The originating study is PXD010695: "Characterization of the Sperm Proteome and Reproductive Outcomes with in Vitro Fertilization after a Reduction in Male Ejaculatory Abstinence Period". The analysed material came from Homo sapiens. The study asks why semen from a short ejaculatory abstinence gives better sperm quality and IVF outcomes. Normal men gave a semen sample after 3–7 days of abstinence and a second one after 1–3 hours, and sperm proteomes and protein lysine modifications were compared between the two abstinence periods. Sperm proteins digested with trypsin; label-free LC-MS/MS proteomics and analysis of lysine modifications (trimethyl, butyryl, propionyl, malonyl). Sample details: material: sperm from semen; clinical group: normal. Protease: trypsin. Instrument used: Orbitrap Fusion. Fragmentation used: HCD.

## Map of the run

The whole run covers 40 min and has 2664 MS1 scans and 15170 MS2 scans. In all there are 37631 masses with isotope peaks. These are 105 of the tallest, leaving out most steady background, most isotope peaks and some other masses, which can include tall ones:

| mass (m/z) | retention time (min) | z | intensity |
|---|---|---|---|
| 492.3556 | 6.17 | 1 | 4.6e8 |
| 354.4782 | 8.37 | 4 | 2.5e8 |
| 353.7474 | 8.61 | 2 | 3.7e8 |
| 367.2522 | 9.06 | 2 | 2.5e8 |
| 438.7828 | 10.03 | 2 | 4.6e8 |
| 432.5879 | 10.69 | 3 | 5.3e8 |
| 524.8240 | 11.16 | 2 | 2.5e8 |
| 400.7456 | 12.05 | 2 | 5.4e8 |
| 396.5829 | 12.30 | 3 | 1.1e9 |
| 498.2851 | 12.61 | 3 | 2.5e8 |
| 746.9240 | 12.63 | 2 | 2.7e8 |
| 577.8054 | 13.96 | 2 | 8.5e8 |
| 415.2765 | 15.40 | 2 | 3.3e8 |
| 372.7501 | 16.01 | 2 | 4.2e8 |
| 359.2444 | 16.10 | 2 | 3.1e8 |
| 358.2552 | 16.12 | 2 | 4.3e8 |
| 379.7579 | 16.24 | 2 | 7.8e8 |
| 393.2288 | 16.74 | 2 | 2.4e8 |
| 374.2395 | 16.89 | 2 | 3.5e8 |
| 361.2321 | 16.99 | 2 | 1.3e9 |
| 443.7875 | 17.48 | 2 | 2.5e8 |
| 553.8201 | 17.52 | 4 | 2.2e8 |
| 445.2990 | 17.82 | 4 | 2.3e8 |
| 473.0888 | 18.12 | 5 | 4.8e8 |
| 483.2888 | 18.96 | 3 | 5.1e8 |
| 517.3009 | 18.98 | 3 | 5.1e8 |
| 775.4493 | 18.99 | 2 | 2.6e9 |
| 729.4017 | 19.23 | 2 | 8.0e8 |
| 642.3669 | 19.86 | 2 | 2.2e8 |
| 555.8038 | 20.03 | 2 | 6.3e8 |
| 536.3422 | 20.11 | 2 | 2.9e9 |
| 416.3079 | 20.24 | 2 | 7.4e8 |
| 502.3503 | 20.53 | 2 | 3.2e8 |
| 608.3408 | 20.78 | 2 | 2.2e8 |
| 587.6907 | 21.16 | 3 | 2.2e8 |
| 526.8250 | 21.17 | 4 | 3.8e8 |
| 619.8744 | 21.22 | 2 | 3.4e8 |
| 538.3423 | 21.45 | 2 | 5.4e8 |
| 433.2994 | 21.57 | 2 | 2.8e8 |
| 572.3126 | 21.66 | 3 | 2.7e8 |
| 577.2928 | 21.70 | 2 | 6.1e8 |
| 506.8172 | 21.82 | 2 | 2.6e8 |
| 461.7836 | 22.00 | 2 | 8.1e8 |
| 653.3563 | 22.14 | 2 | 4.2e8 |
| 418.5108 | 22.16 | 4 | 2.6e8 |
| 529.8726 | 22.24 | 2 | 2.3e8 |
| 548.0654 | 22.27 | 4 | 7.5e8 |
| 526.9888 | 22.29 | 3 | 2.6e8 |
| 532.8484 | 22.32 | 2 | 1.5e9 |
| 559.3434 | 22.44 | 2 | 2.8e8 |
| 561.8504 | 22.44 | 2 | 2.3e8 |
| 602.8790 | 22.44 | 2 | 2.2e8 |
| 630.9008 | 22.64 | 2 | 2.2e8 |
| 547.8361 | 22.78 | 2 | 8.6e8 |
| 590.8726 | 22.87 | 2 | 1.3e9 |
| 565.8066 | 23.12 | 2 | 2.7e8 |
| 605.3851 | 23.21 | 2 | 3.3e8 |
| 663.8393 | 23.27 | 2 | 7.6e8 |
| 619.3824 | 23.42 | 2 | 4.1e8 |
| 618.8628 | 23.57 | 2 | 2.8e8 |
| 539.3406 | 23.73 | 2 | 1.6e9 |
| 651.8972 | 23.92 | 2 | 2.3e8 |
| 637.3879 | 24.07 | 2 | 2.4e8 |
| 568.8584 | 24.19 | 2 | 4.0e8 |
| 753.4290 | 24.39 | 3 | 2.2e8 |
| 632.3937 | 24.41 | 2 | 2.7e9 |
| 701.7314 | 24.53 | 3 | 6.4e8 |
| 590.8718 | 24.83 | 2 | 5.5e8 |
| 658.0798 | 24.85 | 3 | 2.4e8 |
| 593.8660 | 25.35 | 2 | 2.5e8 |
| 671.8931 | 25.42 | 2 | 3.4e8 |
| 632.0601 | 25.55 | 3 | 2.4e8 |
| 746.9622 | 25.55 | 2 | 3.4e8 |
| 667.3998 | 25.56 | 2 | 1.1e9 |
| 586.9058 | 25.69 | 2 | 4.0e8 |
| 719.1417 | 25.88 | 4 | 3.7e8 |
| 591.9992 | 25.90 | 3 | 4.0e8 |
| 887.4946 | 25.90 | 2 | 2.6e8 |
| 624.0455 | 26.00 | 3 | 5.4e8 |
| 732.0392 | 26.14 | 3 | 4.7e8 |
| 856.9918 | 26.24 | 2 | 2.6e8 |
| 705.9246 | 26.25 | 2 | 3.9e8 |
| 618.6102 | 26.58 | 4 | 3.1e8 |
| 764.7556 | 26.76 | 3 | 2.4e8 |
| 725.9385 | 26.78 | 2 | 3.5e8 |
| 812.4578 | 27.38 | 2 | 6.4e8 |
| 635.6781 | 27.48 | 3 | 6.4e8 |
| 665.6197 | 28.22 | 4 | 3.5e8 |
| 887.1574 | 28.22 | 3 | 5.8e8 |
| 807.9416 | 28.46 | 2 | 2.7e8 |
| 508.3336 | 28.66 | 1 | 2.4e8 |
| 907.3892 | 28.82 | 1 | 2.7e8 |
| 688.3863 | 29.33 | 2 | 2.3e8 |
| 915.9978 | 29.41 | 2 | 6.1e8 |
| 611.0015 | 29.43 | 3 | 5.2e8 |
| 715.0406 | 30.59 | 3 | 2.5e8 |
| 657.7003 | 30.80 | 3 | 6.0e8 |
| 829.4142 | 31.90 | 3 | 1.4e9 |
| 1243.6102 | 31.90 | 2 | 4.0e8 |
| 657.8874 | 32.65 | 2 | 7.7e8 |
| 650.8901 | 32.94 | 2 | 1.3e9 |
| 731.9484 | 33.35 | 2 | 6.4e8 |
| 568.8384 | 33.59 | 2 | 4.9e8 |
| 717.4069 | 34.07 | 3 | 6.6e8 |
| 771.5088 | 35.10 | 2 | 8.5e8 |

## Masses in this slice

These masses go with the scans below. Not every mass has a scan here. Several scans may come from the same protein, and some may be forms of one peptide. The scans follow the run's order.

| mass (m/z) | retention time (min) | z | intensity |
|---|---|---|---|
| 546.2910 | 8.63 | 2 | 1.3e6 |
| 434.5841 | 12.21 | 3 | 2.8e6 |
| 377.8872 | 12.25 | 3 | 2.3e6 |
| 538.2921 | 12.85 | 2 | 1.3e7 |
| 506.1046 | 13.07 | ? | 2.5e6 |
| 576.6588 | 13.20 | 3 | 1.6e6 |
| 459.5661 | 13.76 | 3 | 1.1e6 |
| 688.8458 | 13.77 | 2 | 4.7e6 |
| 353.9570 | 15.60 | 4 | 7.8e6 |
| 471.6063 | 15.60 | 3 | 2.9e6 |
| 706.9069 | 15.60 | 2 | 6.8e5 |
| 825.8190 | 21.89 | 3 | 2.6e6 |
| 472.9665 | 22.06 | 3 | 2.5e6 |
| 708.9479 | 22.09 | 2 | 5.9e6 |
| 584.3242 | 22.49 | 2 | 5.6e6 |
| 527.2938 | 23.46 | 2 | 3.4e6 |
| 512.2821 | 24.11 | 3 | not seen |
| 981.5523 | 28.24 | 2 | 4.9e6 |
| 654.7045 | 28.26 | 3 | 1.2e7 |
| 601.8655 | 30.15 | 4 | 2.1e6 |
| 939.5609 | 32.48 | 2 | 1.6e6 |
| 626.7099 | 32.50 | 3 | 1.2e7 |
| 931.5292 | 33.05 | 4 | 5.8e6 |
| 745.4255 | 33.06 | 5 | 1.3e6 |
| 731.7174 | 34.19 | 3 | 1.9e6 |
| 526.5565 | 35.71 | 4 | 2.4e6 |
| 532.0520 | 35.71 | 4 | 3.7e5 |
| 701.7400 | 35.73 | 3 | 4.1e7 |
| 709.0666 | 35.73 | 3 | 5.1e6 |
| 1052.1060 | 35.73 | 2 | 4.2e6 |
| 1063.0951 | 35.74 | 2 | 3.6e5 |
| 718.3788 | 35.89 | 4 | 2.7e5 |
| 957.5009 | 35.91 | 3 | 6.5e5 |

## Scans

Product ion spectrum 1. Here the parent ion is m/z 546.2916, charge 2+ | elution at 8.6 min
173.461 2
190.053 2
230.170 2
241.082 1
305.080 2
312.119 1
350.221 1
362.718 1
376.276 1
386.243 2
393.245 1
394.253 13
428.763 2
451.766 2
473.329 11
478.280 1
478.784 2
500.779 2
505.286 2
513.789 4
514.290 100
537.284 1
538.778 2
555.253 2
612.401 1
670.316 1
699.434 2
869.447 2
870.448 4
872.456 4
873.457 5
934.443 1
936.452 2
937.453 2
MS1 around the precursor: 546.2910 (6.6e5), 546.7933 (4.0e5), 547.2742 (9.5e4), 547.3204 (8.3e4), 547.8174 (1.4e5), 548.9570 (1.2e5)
Assignments: 376.276 is y_1, 473.329 is y_2, 394.253 is y_5^2, 451.766 is y_6^2, 190.053 is b_1, 305.080 is b_2, 612.401 is y_3-NH3, 699.434 is y_4-NH3, 350.221 is y_4-NH3^2, 241.082 is b_2-CH4SO, 312.119 is b_3-CH4SO, 555.253 is b_5-CH4SO, 514.290 is p-CH4SO^2, 537.284 is p-H2O^2, 230.170 is tag ion
Possible sequences:
1) (ac)-M(ox)DASRPK(tmt) 0.98

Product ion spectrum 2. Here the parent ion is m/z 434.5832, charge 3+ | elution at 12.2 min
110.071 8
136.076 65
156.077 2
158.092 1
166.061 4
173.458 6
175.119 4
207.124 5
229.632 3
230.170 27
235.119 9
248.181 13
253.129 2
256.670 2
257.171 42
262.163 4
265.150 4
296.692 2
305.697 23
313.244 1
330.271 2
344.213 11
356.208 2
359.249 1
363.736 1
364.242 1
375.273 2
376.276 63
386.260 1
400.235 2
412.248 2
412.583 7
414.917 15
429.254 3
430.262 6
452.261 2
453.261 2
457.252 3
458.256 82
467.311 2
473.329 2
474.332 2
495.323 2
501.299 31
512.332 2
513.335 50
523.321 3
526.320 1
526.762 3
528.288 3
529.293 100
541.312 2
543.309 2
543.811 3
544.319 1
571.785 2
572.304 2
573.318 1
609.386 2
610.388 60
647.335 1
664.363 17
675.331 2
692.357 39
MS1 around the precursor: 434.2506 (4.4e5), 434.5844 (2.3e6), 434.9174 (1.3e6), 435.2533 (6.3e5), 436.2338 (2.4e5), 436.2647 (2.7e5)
Assignments: 376.276 is y_1, 513.335 is y_2, 257.171 is y_2^2, 610.388 is y_3, 305.697 is y_3^2, 344.213 is b_1, 458.256 is b_2, 529.293 is b_3, 692.357 is b_4, 359.249 is y_1-NH3, 495.323 is y_2-H2O, 675.331 is b_4-NH3, 430.262 is a_2, 501.299 is a_3, 664.363 is a_4, 207.124 is internal PH-CO, 235.119 is internal PH, 110.071 is imm. H, 136.076 is imm. Y, 230.170 is tag ion
Possible sequences:
1) (tmt)-NNAYPHK(tmt) 0.99

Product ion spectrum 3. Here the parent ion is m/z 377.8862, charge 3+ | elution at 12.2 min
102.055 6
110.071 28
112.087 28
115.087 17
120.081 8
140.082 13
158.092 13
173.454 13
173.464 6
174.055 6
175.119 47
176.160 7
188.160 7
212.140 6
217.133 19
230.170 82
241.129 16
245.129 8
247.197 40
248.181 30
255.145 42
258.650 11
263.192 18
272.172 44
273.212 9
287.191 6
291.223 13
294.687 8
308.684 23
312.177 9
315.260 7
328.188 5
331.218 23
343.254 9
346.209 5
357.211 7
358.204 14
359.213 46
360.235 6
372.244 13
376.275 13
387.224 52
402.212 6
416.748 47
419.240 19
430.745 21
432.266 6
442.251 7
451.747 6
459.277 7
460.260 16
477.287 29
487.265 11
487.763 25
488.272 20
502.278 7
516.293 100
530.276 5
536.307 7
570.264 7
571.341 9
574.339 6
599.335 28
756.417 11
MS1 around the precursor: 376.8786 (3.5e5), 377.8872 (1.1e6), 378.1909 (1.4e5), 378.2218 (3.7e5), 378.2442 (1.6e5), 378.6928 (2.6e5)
Assignments: 175.119 is y_1, 272.172 is y_2, 419.240 is y_3, 516.293 is y_4, 258.650 is y_4^2, 387.224 is y_6^2, 359.213 is b_1, 460.260 is b_2, 308.684 is b_3^2, 357.211 is b_4^2, 430.745 is b_5^2, 158.092 is y_1-NH3, 255.145 is y_2-NH3, 402.212 is y_3-NH3, 328.188 is y_5-NH3^2, 756.417 is y_6-NH3, 442.251 is b_2-H2O, 599.335 is b_3-NH3, 331.218 is a_1, 432.266 is a_2, 217.133 is internal PF-CO, 245.129 is internal PF, 502.278 is internal TRPF, 102.055 is imm. E, 112.087 is imm. R-NH3, 120.081 is imm. F, 230.170 is tag ion
Possible sequences:
1) (tmt)-ETRPFPR 0.99

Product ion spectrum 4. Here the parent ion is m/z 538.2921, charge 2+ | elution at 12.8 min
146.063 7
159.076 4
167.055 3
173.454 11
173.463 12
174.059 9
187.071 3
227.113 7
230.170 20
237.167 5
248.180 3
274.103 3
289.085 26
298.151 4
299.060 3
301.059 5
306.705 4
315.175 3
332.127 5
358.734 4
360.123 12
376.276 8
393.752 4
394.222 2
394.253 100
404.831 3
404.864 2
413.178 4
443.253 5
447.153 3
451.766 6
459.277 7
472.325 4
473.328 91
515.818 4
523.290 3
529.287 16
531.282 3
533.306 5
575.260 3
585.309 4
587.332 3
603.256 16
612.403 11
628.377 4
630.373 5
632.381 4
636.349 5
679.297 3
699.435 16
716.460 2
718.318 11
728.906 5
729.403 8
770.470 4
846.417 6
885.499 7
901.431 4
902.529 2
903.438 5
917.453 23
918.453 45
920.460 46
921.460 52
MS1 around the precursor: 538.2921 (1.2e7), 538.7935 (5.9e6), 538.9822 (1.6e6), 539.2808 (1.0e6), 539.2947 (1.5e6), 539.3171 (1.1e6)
Against scan 1, the neutral mass is about 16.00 Da lighter. The peaks in common include scan 1's y_1, y_2, y_5^2 and y_6^2. Shifted by that mass: that scan's b_1 to 174.059, b_2 to 289.085.
Assignments: 376.276 is y_1, 473.328 is y_2, 716.460 is y_4, 358.734 is y_4^2, 394.253 is y_5^2, 902.529 is y_6, 451.766 is y_6^2, 174.059 is b_1, 289.085 is b_2, 360.123 is b_3, 447.153 is b_4, 603.256 is b_5, 612.403 is y_3-NH3, 699.435 is y_4-NH3, 770.470 is y_5-NH3, 885.499 is y_6-NH3, 443.253 is y_6-NH3^2, 146.063 is a_1, 332.127 is a_3, 575.260 is a_5, 529.287 is p-H2O^2, 159.076 is internal AS, 187.071 is internal DA, 274.103 is internal DAS, 315.175 is internal ASR, 230.170 is tag ion
Possible sequences:
1) (ac)-MDASRPK(tmt) 0.99

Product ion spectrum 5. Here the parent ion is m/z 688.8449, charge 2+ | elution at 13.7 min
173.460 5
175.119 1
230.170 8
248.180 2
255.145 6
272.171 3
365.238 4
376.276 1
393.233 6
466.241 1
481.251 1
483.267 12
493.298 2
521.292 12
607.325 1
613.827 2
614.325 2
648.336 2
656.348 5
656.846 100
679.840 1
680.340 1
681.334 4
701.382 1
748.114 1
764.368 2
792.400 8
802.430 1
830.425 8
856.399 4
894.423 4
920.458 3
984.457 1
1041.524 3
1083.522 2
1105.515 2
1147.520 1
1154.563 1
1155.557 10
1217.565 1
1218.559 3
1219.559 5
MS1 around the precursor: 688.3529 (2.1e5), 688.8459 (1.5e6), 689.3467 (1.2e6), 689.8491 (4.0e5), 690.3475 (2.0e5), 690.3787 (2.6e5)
Assignments: 175.119 is y_1, 272.171 is y_2, 483.267 is y_4, 856.399 is y_7, 984.457 is y_8, 393.233 is b_1, 521.292 is b_2, 894.423 is b_5, 1105.515 is b_7, 255.145 is y_2-NH3, 466.241 is y_4-NH3, 792.400 is y_7-CH4SO, 920.458 is y_8-CH4SO, 701.382 is b_4-CH4SO, 830.425 is b_5-CH4SO, 1041.524 is b_7-CH4SO, 365.238 is a_1, 493.298 is a_2, 656.846 is p-CH4SO^2, 679.840 is p-H2O^2, 230.170 is tag ion, 680.340 is p-H2O^2 iso1
Possible sequences:
1) (tmt)-YQPM(ox)EPNPR 0.99

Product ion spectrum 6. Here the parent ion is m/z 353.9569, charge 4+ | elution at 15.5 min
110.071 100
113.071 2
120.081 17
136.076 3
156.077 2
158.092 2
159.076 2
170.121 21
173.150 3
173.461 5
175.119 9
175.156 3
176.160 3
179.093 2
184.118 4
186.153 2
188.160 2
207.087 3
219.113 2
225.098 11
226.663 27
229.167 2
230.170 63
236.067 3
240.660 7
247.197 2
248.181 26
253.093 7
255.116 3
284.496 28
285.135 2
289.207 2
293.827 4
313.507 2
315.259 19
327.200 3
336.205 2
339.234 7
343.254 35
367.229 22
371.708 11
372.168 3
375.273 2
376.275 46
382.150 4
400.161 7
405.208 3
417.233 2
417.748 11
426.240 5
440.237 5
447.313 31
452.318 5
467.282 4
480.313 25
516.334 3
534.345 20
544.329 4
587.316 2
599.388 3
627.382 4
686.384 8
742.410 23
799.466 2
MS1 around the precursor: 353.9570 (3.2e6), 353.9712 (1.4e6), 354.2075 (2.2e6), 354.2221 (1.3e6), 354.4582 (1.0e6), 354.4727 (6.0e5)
Assignments: 376.275 is y_1, 447.313 is y_2, 534.345 is y_3, 336.205 is y_4^2, 343.254 is b_1, 480.313 is b_2, 240.660 is b_2^2, 627.382 is b_3, 742.410 is b_4, 371.708 is b_4^2, 440.237 is b_5^2, 293.827 is b_5^3, 516.334 is y_3-H2O, 327.200 is y_4-H2O^2, 315.259 is a_1, 452.318 is a_2, 599.388 is a_3, 159.076 is internal SA, 207.087 is internal HS-H2O, 225.098 is internal HS, 253.093 is internal DH, 285.135 is internal HF, 400.161 is internal HFD, 110.071 is imm. H, 120.081 is imm. F, 230.170 is tag ion
Possible sequences:
1) (tmt)-LHFDHSAK(tmt) 0.99

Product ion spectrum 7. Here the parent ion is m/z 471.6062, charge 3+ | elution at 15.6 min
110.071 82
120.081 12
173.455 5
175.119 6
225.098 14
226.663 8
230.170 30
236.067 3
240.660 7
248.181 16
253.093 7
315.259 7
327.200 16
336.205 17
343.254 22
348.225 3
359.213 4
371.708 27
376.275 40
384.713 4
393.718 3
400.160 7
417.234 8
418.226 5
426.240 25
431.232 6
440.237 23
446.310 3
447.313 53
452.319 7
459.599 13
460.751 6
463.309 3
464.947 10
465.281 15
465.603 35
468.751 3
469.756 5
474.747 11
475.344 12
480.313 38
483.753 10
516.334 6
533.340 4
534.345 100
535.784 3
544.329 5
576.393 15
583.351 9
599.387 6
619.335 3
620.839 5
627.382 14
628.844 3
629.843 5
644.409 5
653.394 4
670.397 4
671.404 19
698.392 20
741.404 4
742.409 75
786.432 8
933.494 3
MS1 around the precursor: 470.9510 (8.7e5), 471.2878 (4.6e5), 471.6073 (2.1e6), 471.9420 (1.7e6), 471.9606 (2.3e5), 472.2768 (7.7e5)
The same neutral mass as scan 6, in a different charge state and at about the same time. The peaks in common include scan 6's b_3, b_4, b_4^2, b_5^2, y_1, y_2, y_3 and y_4^2.
Assignments: 376.275 is y_1, 447.313 is y_2, 534.345 is y_3, 671.404 is y_4, 336.205 is y_4^2, 786.432 is y_5, 393.718 is y_5^2, 933.494 is y_6, 535.784 is y_7^2, 343.254 is b_1, 480.313 is b_2, 240.660 is b_2^2, 627.382 is b_3, 742.409 is b_4, 371.708 is b_4^2, 440.237 is b_5^2, 483.753 is b_6^2, 516.334 is y_3-H2O, 653.394 is y_4-H2O, 327.200 is y_4-H2O^2, 384.713 is y_5-H2O^2, 431.232 is b_5-H2O^2, 474.747 is b_6-H2O^2, 315.259 is a_1, 452.319 is a_2, 599.387 is a_3, 465.603 is p-H2O^3, 225.098 is internal HS, 253.093 is internal DH, 400.160 is internal HFD, 110.071 is imm. H, 120.081 is imm. F, 230.170 is tag ion
Possible sequences:
1) (tmt)-LHFDHSAK(tmt) 0.99

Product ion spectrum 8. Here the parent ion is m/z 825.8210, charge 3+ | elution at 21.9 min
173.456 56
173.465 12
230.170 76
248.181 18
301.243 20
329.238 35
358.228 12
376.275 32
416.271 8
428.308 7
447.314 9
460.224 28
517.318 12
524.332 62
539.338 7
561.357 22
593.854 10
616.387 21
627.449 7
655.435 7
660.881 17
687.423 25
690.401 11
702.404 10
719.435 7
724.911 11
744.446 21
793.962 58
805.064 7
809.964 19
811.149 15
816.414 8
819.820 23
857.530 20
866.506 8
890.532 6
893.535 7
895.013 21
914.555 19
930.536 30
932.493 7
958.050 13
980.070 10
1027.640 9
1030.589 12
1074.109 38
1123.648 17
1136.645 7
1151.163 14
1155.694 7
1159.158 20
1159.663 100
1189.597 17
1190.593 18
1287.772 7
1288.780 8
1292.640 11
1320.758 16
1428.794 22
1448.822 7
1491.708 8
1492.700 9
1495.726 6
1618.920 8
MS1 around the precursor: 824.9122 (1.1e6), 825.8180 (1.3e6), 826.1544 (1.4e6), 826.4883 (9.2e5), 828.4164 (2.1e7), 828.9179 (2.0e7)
Assignments: 376.275 is y_1, 447.314 is y_2, 561.357 is y_4, 690.401 is y_5, 524.332 is y_6^2, 1320.758 is y_9, 660.881 is y_9^2, 1448.822 is y_10, 724.911 is y_10^2, 1618.920 is y_12, 809.964 is y_12^2, 866.506 is y_13^2, 895.013 is y_14^2, 930.536 is y_15^2, 980.070 is y_16^2, 1030.589 is y_17^2, 1074.109 is y_18^2, 329.238 is b_1, 416.271 is b_2, 517.318 is b_3, 616.387 is b_4, 687.423 is b_5, 744.446 is b_6, 857.530 is b_7, 914.555 is b_8, 1027.640 is b_9, 1155.694 is b_10, 1428.794 is b_13, 893.535 is b_14^2, 958.050 is b_15^2, 301.243 is a_1, 819.820 is p-H2O^3, 230.170 is tag ion
Possible sequences:
1) (tmt)-VSTVAGIGIQGTDK(tmt)EGGAK(tmt) 0.99

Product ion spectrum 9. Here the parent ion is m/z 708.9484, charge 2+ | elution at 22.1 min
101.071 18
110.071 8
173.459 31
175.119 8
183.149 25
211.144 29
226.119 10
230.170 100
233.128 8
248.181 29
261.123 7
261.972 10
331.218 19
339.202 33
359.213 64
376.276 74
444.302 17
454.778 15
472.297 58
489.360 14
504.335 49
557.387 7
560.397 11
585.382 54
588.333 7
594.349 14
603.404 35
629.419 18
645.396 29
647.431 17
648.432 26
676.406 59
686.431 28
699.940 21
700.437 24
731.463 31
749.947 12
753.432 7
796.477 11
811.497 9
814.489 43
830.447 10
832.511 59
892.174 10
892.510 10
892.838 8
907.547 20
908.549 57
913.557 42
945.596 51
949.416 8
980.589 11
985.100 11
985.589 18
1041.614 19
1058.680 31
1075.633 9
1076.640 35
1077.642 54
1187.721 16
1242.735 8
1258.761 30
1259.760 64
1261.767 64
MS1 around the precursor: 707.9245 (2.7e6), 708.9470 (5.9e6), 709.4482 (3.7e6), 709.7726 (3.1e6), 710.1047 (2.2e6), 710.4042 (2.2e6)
Assignments: 376.276 is y_1, 504.335 is y_2, 603.404 is y_3, 731.463 is y_4, 832.511 is y_5, 945.596 is y_6, 1058.680 is y_7, 359.213 is b_1, 472.297 is b_2, 585.382 is b_3, 686.431 is b_4, 814.489 is b_5, 913.557 is b_6, 1041.614 is b_7, 796.477 is b_5-H2O, 331.218 is a_1, 444.302 is a_2, 557.387 is a_3, 699.940 is p-H2O^2, 700.437 is p-NH3^2, 101.071 is imm. Q, 230.170 is tag ion
Possible sequences:
1) (tmt)-EILTQVQK(tmt) 0.99

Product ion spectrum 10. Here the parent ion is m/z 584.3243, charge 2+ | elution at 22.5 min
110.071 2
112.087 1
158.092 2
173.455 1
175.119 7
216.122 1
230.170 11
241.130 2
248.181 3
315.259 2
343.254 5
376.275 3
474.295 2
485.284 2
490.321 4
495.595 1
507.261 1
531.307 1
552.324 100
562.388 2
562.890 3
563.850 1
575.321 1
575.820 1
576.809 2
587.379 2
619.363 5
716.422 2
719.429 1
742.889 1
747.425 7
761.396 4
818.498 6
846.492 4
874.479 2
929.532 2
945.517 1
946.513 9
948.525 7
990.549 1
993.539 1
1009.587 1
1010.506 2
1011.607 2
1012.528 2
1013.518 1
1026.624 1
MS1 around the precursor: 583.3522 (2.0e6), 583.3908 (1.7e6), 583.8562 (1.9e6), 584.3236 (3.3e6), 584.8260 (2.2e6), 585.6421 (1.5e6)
Assignments: 175.119 is y_1, 343.254 is b_1, 490.321 is b_2, 619.363 is b_3, 747.425 is b_4, 846.492 is b_5, 158.092 is y_1-NH3, 485.284 is y_4-CH4SO, 761.396 is y_6-CH4SO, 929.532 is b_6-CH4SO, 315.259 is a_1, 719.429 is a_4, 818.498 is a_5, 552.324 is p-CH4SO^2, 575.321 is p-H2O^2, 112.087 is imm. R-NH3, 230.170 is tag ion, 575.820 is p-H2O^2 iso1
Possible sequences:
1) (tmt)-LFEQVM(ox)R 0.99

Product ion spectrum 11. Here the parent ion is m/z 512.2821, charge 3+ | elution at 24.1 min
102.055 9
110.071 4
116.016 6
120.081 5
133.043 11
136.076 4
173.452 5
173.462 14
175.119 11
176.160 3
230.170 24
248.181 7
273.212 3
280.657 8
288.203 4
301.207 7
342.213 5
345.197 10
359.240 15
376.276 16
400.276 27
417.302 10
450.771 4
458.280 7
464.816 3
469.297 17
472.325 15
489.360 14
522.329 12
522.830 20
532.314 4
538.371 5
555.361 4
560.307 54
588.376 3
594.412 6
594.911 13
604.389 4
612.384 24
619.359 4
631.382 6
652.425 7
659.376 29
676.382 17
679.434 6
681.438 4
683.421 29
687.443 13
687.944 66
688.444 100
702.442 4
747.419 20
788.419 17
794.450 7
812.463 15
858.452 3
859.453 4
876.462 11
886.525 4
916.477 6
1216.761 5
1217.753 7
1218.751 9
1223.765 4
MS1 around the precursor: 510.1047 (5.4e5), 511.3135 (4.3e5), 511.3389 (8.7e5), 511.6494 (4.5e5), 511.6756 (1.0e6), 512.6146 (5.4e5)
Assignments: 175.119 is y_1, 288.203 is y_2, 359.240 is y_3, 472.325 is y_4, 619.359 is y_5, 676.382 is y_6, 747.419 is y_7, 876.462 is y_8, 301.207 is b_1, 400.276 is b_2, 560.307 is b_3, 659.376 is b_4, 788.419 is b_5, 859.453 is b_6, 916.477 is b_7, 342.213 is y_3-NH3, 555.361 is y_5-CH4SO, 612.384 is y_6-CH4SO, 683.421 is y_7-CH4SO, 812.463 is y_8-CH4SO, 858.452 is y_8-H2O, 273.212 is a_1, 532.314 is a_3, 631.382 is a_4, 102.055 is imm. E, 133.043 is imm. C(cam), 230.170 is tag ion
Possible sequences:
1) (tmt)-AVC(cam)VEAGM(ox)IALR 0.99

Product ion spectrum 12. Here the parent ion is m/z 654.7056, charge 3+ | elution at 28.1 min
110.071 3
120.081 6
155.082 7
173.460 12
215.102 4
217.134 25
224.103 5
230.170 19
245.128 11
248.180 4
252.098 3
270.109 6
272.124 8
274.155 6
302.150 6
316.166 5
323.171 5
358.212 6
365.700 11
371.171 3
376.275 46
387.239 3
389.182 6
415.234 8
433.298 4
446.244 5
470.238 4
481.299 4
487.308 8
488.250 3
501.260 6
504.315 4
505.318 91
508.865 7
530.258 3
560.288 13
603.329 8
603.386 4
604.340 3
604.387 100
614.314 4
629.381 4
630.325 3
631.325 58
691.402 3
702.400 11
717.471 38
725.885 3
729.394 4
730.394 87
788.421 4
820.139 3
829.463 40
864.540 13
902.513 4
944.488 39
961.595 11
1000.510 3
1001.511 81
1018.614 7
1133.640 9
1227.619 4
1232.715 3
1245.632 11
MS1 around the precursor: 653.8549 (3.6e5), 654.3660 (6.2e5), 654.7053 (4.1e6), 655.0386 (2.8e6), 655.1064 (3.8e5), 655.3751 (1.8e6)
Assignments: 376.275 is y_1, 505.318 is y_2, 604.387 is y_3, 717.471 is y_4, 864.540 is y_5, 961.595 is y_6, 481.299 is y_6^2, 1018.614 is y_7, 1133.640 is y_8, 1232.715 is y_9, 446.244 is b_2, 560.288 is b_3, 631.325 is b_4, 730.394 is b_5, 829.463 is b_6, 944.488 is b_7, 1001.511 is b_8, 1245.632 is b_10, 487.308 is y_2-H2O, 1227.619 is b_10-H2O, 603.329 is a_4, 702.400 is a_5, 155.082 is internal GP, 215.102 is internal VD, 217.134 is internal PF-CO, 245.128 is internal PF, 270.109 is internal DGP, 272.124 is internal VDG, 302.150 is internal GPF, 358.212 is internal PFL, 415.234 is internal GPFL, 120.081 is imm. F, 230.170 is tag ion
Possible sequences:
1) (tmt)-SENAVVDGPFLVEK(tmt) 0.99

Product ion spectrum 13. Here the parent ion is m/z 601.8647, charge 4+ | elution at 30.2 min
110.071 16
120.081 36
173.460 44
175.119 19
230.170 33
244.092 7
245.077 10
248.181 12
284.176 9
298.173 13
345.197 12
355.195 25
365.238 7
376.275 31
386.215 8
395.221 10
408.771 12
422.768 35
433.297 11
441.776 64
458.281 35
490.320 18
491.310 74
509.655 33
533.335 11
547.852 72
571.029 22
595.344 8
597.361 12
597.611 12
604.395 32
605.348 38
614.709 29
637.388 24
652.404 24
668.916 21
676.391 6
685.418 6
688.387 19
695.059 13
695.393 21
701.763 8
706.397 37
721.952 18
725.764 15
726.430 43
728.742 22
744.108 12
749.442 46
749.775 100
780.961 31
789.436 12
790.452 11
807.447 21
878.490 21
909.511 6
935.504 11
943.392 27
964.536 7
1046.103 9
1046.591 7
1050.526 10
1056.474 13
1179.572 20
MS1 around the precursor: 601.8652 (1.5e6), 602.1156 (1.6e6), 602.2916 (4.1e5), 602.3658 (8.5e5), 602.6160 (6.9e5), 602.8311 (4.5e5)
Assignments: 175.119 is y_1, 807.447 is y_6, 878.490 is y_7, 780.961 is y_11^2, 909.511 is y_13^2, 422.768 is b_3^2, 509.655 is b_7^3, 533.335 is b_8^3, 571.029 is b_9^3, 614.709 is b_10^3, 652.404 is b_11^3, 744.108 is b_13^3, 597.361 is p-H2O^4, 597.611 is p-NH3^4, 120.081 is imm. F, 230.170 is tag ion
Possible sequences:
1) (tmt)-K(tmt)QEPIK(tmt)DALMLFQR 0.98

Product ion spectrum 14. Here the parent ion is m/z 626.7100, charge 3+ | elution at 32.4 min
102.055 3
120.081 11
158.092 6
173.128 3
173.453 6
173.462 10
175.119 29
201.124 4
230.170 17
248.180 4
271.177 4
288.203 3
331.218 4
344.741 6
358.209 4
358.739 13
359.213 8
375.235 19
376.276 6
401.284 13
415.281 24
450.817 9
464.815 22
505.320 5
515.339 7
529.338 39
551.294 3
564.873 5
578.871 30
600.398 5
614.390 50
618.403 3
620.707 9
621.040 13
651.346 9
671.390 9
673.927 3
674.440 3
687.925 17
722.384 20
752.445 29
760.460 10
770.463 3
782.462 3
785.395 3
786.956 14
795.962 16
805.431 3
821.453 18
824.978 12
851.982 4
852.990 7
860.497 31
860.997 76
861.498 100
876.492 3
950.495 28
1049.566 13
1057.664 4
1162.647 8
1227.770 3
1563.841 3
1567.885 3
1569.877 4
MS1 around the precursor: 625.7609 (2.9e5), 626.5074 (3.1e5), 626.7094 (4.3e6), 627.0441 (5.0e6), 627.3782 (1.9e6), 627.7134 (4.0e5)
Assignments: 175.119 is y_1, 288.203 is y_2, 375.235 is y_3, 651.346 is y_5, 722.384 is y_6, 821.453 is y_7, 950.495 is y_8, 1049.566 is y_9, 1162.647 is y_10, 760.460 is y_11^2, 359.213 is b_1, 358.739 is b_2^2, 415.281 is b_3^2, 464.815 is b_4^2, 1057.664 is b_5, 529.338 is b_5^2, 578.871 is b_6^2, 1227.770 is b_7, 614.390 is b_7^2, 687.925 is b_8^2, 752.445 is b_9^2, 795.962 is b_10^2, 158.092 is y_1-NH3, 271.177 is y_2-NH3, 358.209 is y_3-NH3, 786.956 is b_10-H2O^2, 331.218 is a_1, 620.707 is p-H2O^3, 173.128 is internal SL-CO, 201.124 is internal SL, 102.055 is imm. E, 120.081 is imm. F, 230.170 is tag ion, 621.040 is p-H2O^3 iso1
Possible sequences:
1) (tmt)-EK(tmt)LVEVAFESLR 0.99

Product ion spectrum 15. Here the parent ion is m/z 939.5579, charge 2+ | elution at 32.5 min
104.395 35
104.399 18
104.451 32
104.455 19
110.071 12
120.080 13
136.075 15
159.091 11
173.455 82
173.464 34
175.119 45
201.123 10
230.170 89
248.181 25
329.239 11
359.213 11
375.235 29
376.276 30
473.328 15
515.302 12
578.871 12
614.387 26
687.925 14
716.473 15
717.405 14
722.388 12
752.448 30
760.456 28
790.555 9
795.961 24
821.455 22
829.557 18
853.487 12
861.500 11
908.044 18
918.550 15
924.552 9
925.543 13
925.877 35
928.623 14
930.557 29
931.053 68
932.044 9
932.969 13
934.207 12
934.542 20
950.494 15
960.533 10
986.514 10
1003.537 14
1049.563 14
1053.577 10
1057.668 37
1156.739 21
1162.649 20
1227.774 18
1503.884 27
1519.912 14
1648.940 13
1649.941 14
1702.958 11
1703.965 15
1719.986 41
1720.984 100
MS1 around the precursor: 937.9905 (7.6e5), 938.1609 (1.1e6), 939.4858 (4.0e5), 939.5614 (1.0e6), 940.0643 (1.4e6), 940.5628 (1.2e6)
The same neutral mass as scan 14, in a different charge state and at about the same time. Recurring here: scan 14's y_1, y_3, y_6, y_7, y_8, y_9, y_10 and y_11^2.
Assignments: 175.119 is y_1, 375.235 is y_3, 722.388 is y_6, 821.455 is y_7, 950.494 is y_8, 1049.563 is y_9, 1162.649 is y_10, 1519.912 is y_11, 760.456 is y_11^2, 359.213 is b_1, 716.473 is b_2, 829.557 is b_3, 928.623 is b_4, 1057.668 is b_5, 1156.739 is b_6, 578.871 is b_6^2, 1227.774 is b_7, 614.387 is b_7^2, 687.925 is b_8^2, 1503.884 is b_9, 752.448 is b_9^2, 795.961 is b_10^2, 930.557 is p-H2O^2, 931.053 is p-NH3^2, 201.123 is internal SL, 120.080 is imm. F, 230.170 is tag ion
Possible sequences:
1) (tmt)-EK(tmt)LVEVAFESLR 0.99

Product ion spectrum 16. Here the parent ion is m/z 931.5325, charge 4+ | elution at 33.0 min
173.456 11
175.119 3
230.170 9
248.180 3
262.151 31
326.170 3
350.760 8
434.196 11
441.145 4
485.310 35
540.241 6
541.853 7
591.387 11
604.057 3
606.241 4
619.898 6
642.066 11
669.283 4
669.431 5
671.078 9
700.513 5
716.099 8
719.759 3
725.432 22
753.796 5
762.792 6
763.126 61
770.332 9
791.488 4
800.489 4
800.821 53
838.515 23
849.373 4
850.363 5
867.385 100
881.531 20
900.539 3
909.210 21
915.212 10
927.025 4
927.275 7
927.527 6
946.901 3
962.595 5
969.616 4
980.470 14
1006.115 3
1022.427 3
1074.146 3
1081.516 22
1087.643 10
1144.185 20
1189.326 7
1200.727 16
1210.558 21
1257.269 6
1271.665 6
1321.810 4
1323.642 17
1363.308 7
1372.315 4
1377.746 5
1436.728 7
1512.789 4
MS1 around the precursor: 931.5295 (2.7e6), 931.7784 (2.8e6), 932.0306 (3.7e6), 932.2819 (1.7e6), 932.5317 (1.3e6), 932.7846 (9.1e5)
Assignments: 175.119 is y_1, 262.151 is y_2, 540.241 is y_4, 669.283 is y_5, 770.332 is y_6, 867.385 is y_7, 434.196 is y_7^2, 980.470 is y_8, 1081.516 is y_9, 1210.558 is y_10, 1323.642 is y_11, 1436.728 is y_12, 1271.665 is y_20^2, 1377.746 is y_22^2, 700.513 is b_2, 350.760 is b_2^2, 969.616 is b_5, 485.310 is b_5^2, 541.853 is b_6^2, 591.387 is b_7^2, 619.898 is b_8^2, 669.431 is b_9^2, 962.595 is b_12^2, 642.066 is b_12^3, 1006.115 is b_13^2, 671.078 is b_13^3, 1087.643 is b_14^2, 725.432 is b_14^3, 1144.185 is b_15^2, 763.126 is b_15^3, 1200.727 is b_16^2, 800.821 is b_16^3, 1257.269 is b_17^2, 838.515 is b_17^3, 881.531 is b_18^3, 1372.315 is b_19^2, 915.212 is b_19^3, 849.373 is y_7-H2O, 850.363 is y_7-NH3, 1363.308 is b_19-H2O^2, 927.025 is p-H2O^4, 927.275 is p-NH3^4, 606.241 is internal PTEYD, 230.170 is tag ion, 927.527 is p-NH3^4 iso1
Possible sequences:
1) (tmt)-LK(tmt)PGDLVGVNK(tmt)DSYLILETLPTEYDSR 0.90

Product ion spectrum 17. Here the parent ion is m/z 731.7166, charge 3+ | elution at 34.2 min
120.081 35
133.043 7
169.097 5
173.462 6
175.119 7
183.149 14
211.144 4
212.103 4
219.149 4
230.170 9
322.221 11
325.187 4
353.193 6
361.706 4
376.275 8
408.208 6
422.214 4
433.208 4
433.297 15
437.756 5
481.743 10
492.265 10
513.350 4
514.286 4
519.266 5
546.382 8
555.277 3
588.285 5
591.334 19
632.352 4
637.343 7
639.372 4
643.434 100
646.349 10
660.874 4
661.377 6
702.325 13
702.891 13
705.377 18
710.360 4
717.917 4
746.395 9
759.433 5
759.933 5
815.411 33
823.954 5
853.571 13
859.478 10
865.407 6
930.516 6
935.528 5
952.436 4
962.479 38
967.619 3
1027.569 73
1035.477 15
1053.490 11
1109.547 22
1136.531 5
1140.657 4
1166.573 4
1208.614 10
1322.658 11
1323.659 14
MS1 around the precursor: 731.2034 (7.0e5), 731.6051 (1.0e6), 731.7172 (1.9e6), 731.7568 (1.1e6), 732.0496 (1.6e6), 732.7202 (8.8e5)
Assignments: 175.119 is y_1, 519.266 is y_4, 632.352 is y_5, 746.395 is y_6, 859.478 is y_7, 930.516 is y_8, 1027.569 is y_9, 514.286 is y_9^2, 1140.657 is y_10, 492.265 is b_2, 591.334 is b_3, 705.377 is b_4, 865.407 is b_5, 952.436 is b_6, 1053.490 is b_7, 1166.573 is b_8, 1035.477 is b_7-H2O, 120.081 is imm. F, 133.043 is imm. C(cam), 230.170 is tag ion
Possible sequences:
1) (tmt)-DFVNC(cam)STLPALNLASWR 0.99

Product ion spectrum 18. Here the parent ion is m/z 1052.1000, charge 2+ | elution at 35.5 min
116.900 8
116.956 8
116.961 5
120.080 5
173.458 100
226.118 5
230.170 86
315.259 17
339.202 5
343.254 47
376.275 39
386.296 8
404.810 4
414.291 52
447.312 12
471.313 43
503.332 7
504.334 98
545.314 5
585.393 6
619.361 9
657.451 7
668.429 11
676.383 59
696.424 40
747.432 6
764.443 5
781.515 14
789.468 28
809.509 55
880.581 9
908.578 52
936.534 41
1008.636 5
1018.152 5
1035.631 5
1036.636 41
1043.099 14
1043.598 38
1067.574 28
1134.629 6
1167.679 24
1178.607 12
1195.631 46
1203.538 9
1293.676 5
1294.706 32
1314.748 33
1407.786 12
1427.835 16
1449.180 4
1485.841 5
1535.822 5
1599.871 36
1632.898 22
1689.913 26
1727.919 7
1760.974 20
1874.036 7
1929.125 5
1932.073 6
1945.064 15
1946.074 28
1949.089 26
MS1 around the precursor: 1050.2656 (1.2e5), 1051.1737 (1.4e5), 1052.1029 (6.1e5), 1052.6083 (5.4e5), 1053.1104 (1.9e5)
Assignments: 376.275 is y_1, 447.312 is y_2, 504.334 is y_3, 619.361 is y_4, 676.383 is y_5, 789.468 is y_6, 936.534 is y_7, 1067.574 is y_8, 1195.631 is y_9, 1294.706 is y_10, 1407.786 is y_11, 1632.898 is y_13, 1689.913 is y_14, 343.254 is b_1, 414.291 is b_2, 471.313 is b_3, 696.424 is b_5, 809.509 is b_6, 908.578 is b_7, 1036.636 is b_8, 1167.679 is b_9, 1314.748 is b_10, 1427.835 is b_11, 1599.871 is b_13, 1727.919 is b_15, 1178.607 is y_9-NH3, 315.259 is a_1, 386.296 is a_2, 668.429 is a_5, 781.515 is a_6, 880.581 is a_7, 1008.636 is a_8, 1043.099 is p-H2O^2, 1043.598 is p-NH3^2, 226.118 is internal PQ, 339.202 is internal PQL, 120.080 is imm. F, 230.170 is tag ion
Possible sequences:
1) (tmt)-LAGPQLVQMFIGDGAK(tmt) 0.90

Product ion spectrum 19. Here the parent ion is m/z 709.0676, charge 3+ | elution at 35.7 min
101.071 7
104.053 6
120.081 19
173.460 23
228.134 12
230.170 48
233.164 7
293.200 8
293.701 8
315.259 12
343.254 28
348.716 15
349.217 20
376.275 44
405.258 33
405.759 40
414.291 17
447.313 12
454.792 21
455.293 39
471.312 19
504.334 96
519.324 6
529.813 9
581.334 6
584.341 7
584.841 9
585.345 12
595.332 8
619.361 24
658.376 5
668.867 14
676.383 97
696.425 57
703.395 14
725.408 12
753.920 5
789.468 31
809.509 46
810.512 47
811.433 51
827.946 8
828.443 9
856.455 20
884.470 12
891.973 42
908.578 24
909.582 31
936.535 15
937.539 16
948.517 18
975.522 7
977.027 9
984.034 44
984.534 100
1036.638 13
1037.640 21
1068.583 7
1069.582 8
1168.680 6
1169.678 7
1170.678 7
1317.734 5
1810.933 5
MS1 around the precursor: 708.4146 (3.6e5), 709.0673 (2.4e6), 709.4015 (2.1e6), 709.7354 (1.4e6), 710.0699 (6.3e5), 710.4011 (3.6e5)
Assignments: no ion series assigned
Possible sequences: no peptide assigned

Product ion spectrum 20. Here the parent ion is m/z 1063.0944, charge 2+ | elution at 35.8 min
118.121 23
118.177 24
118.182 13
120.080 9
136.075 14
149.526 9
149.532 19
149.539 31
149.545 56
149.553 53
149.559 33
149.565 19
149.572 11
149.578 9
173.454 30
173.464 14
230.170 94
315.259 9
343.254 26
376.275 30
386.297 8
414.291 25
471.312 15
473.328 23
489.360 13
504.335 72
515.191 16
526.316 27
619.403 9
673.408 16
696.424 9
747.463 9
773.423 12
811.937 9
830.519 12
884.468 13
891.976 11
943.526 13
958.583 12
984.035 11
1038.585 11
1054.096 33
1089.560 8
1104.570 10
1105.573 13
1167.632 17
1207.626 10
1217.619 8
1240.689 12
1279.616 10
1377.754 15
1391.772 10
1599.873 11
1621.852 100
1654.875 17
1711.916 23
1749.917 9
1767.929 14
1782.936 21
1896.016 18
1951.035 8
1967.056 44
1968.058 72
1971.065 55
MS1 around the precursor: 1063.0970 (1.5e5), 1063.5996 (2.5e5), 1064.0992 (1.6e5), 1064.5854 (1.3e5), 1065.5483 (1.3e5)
Relative to scan 18, the neutral mass is about 21.99 Da heavier. The peaks in common include that scan's b_1, b_2, b_3, b_5, y_1 and y_3. Shifted by that mass: scan 18's b_13 to 1621.852, b_15 to 1749.917, y_8 to 1089.560, y_9 to 1217.619, y_13 to 1654.875.
Assignments: 376.275 is y_1, 504.335 is y_3, 1089.560 is y_8, 1217.619 is y_9, 1654.875 is y_13, 1782.936 is y_15, 891.976 is y_15^2, 343.254 is b_1, 414.291 is b_2, 471.312 is b_3, 696.424 is b_5, 1621.852 is b_13, 1749.917 is b_15, 315.259 is a_1, 386.297 is a_2, 1054.096 is p-H2O^2, 120.080 is imm. F, 230.170 is tag ion
Possible sequences:
1) (tmt)-LAGPQLVQMFIGDGAK(tmt) and a sodium ion in place of a proton (+21.982 Da), position not fixed by the fragments 0.90

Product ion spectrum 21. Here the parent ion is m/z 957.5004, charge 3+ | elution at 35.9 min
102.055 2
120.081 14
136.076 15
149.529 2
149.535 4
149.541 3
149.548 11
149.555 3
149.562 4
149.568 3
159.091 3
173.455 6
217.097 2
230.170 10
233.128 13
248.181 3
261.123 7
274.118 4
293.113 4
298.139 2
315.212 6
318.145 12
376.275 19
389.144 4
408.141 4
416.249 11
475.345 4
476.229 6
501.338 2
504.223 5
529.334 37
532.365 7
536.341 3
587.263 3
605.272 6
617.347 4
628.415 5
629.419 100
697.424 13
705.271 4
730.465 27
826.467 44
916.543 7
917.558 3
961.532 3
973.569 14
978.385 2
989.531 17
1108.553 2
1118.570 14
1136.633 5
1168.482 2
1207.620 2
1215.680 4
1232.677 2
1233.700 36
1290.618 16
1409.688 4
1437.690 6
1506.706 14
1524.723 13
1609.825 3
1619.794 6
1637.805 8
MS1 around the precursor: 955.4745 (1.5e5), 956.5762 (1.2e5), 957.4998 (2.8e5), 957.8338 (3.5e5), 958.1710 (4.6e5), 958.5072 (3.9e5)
Assignments: 376.275 is y_1, 475.345 is y_2, 532.365 is y_3, 629.419 is y_4, 315.212 is y_4^2, 730.465 is y_5, 916.543 is y_6, 973.569 is y_7, 1136.633 is y_8, 617.347 is y_9^2, 416.249 is b_1, 529.334 is b_2, 697.424 is b_4, 826.467 is b_5, 989.531 is b_6, 1118.570 is b_7, 1290.618 is b_9, 1437.690 is b_10, 1524.723 is b_11, 1637.805 is b_12, 1215.680 is y_9-H2O, 1506.706 is b_11-H2O, 1619.794 is b_12-H2O, 501.338 is a_2, 961.532 is a_6, 1409.688 is a_10, 233.128 is internal PY-CO, 261.123 is internal PY, 293.113 is internal EY, 298.139 is internal PAE, 318.145 is internal PYG, 408.141 is internal YED, 504.223 is internal PYGW, 605.272 is internal PYGWT, 705.271 is internal PAEYED, 102.055 is imm. E, 120.081 is imm. F, 136.076 is imm. Y, 159.091 is imm. W, 230.170 is tag ion
Possible sequences:
1) (tmt)-WLPAEYEDGFSLPYGWTPGVK(tmt) 0.99

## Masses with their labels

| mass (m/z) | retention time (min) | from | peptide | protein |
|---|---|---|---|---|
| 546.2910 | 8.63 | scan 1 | (ac)-M(ox)DASRPK(tmt) | ACTL9 |
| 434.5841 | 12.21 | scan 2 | (tmt)-NNAYPHK(tmt) | NHLRC2 |
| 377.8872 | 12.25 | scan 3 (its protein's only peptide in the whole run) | (tmt)-ETRPFPR | KIF1A (rests on one peptide) |
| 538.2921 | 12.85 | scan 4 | (ac)-MDASRPK(tmt) | ACTL9 |
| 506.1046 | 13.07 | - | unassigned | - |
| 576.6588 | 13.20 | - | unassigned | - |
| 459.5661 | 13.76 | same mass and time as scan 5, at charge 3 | (tmt)-YQPM(ox)EPNPR | MPO |
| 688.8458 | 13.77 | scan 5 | (tmt)-YQPM(ox)EPNPR | MPO |
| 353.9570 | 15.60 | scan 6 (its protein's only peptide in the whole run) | (tmt)-LHFDHSAK(tmt) | SPMIP3 (rests on one peptide) |
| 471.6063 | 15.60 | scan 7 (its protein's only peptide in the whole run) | (tmt)-LHFDHSAK(tmt) | SPMIP3 (rests on one peptide) |
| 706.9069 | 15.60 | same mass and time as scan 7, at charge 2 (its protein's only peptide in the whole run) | (tmt)-LHFDHSAK(tmt) | SPMIP3 (rests on one peptide) |
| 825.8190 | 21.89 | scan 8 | (tmt)-VSTVAGIGIQGTDK(tmt)EGGAK(tmt) | NHLRC2 |
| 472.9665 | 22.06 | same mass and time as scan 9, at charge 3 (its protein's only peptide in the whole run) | (tmt)-EILTQVQK(tmt) | CLUAP1 (rests on one peptide) |
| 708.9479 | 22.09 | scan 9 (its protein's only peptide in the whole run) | (tmt)-EILTQVQK(tmt) | CLUAP1 (rests on one peptide) |
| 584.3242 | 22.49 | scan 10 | (tmt)-LFEQVM(ox)R | MPO |
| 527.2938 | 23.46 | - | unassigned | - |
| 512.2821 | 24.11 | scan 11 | (tmt)-AVC(cam)VEAGM(ox)IALR | PSMC3 |
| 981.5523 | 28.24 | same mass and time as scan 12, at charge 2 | (tmt)-SENAVVDGPFLVEK(tmt) | NHLRC2 |
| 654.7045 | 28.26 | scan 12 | (tmt)-SENAVVDGPFLVEK(tmt) | NHLRC2 |
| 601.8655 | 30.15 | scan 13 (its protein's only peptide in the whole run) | (tmt)-K(tmt)QEPIK(tmt)DALMLFQR | CASP8 (rests on one peptide) |
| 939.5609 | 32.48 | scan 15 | (tmt)-EK(tmt)LVEVAFESLR | ACTL9 |
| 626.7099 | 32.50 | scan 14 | (tmt)-EK(tmt)LVEVAFESLR | ACTL9 |
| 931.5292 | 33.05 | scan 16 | (tmt)-LK(tmt)PGDLVGVNK(tmt)DSYLILETLPTEYDSR | PSMC3 |
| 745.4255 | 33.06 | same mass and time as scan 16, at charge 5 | (tmt)-LK(tmt)PGDLVGVNK(tmt)DSYLILETLPTEYDSR | PSMC3 |
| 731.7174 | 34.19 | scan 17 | (tmt)-DFVNC(cam)STLPALNLASWR | MPO |
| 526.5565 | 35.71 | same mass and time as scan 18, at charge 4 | (tmt)-LAGPQLVQMFIGDGAK(tmt) | PSMC3 |
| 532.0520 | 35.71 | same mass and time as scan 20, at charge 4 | (tmt)-LAGPQLVQMFIGDGAK(tmt), carrying a sodium ion in place of a proton (+21.982 Da) at an undetermined site | PSMC3 |
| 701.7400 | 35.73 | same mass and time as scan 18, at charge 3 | (tmt)-LAGPQLVQMFIGDGAK(tmt) | PSMC3 |
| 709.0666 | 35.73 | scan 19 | unassigned | - |
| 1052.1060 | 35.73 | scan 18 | (tmt)-LAGPQLVQMFIGDGAK(tmt) | PSMC3 |
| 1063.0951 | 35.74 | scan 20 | (tmt)-LAGPQLVQMFIGDGAK(tmt), carrying a sodium ion in place of a proton (+21.982 Da) at an undetermined site | PSMC3 |
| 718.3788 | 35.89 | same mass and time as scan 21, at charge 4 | (tmt)-WLPAEYEDGFSLPYGWTPGVK(tmt) | MPO |
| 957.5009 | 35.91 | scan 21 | (tmt)-WLPAEYEDGFSLPYGWTPGVK(tmt) | MPO |

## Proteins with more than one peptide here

- Scans 1, 4, 14 and 15: 2 peptides of Actin-like protein 9 (ACTL9, Q8TC94). These scans cover residues 1-7 and 160-171 of its 416 residues.
- Scans 2, 8 and 12: 3 peptides of NHL repeat-containing protein 2 (NHLRC2, Q8NBF2). These scans cover residues 311-329, 400-406 and 574-587 of its 726 residues.
- Scans 5, 10, 17 and 21: 4 peptides of Myeloperoxidase (MPO, P05164). These scans cover residues 198-218, 516-524, 572-578 and 726-742 of its 745 residues.
- Scans 11, 16, 18 and 20: 3 peptides of 26S proteasome regulatory subunit 6A (PSMC3, P17980). These scans cover residues 145-171, 251-266 and 398-409 of its 439 residues.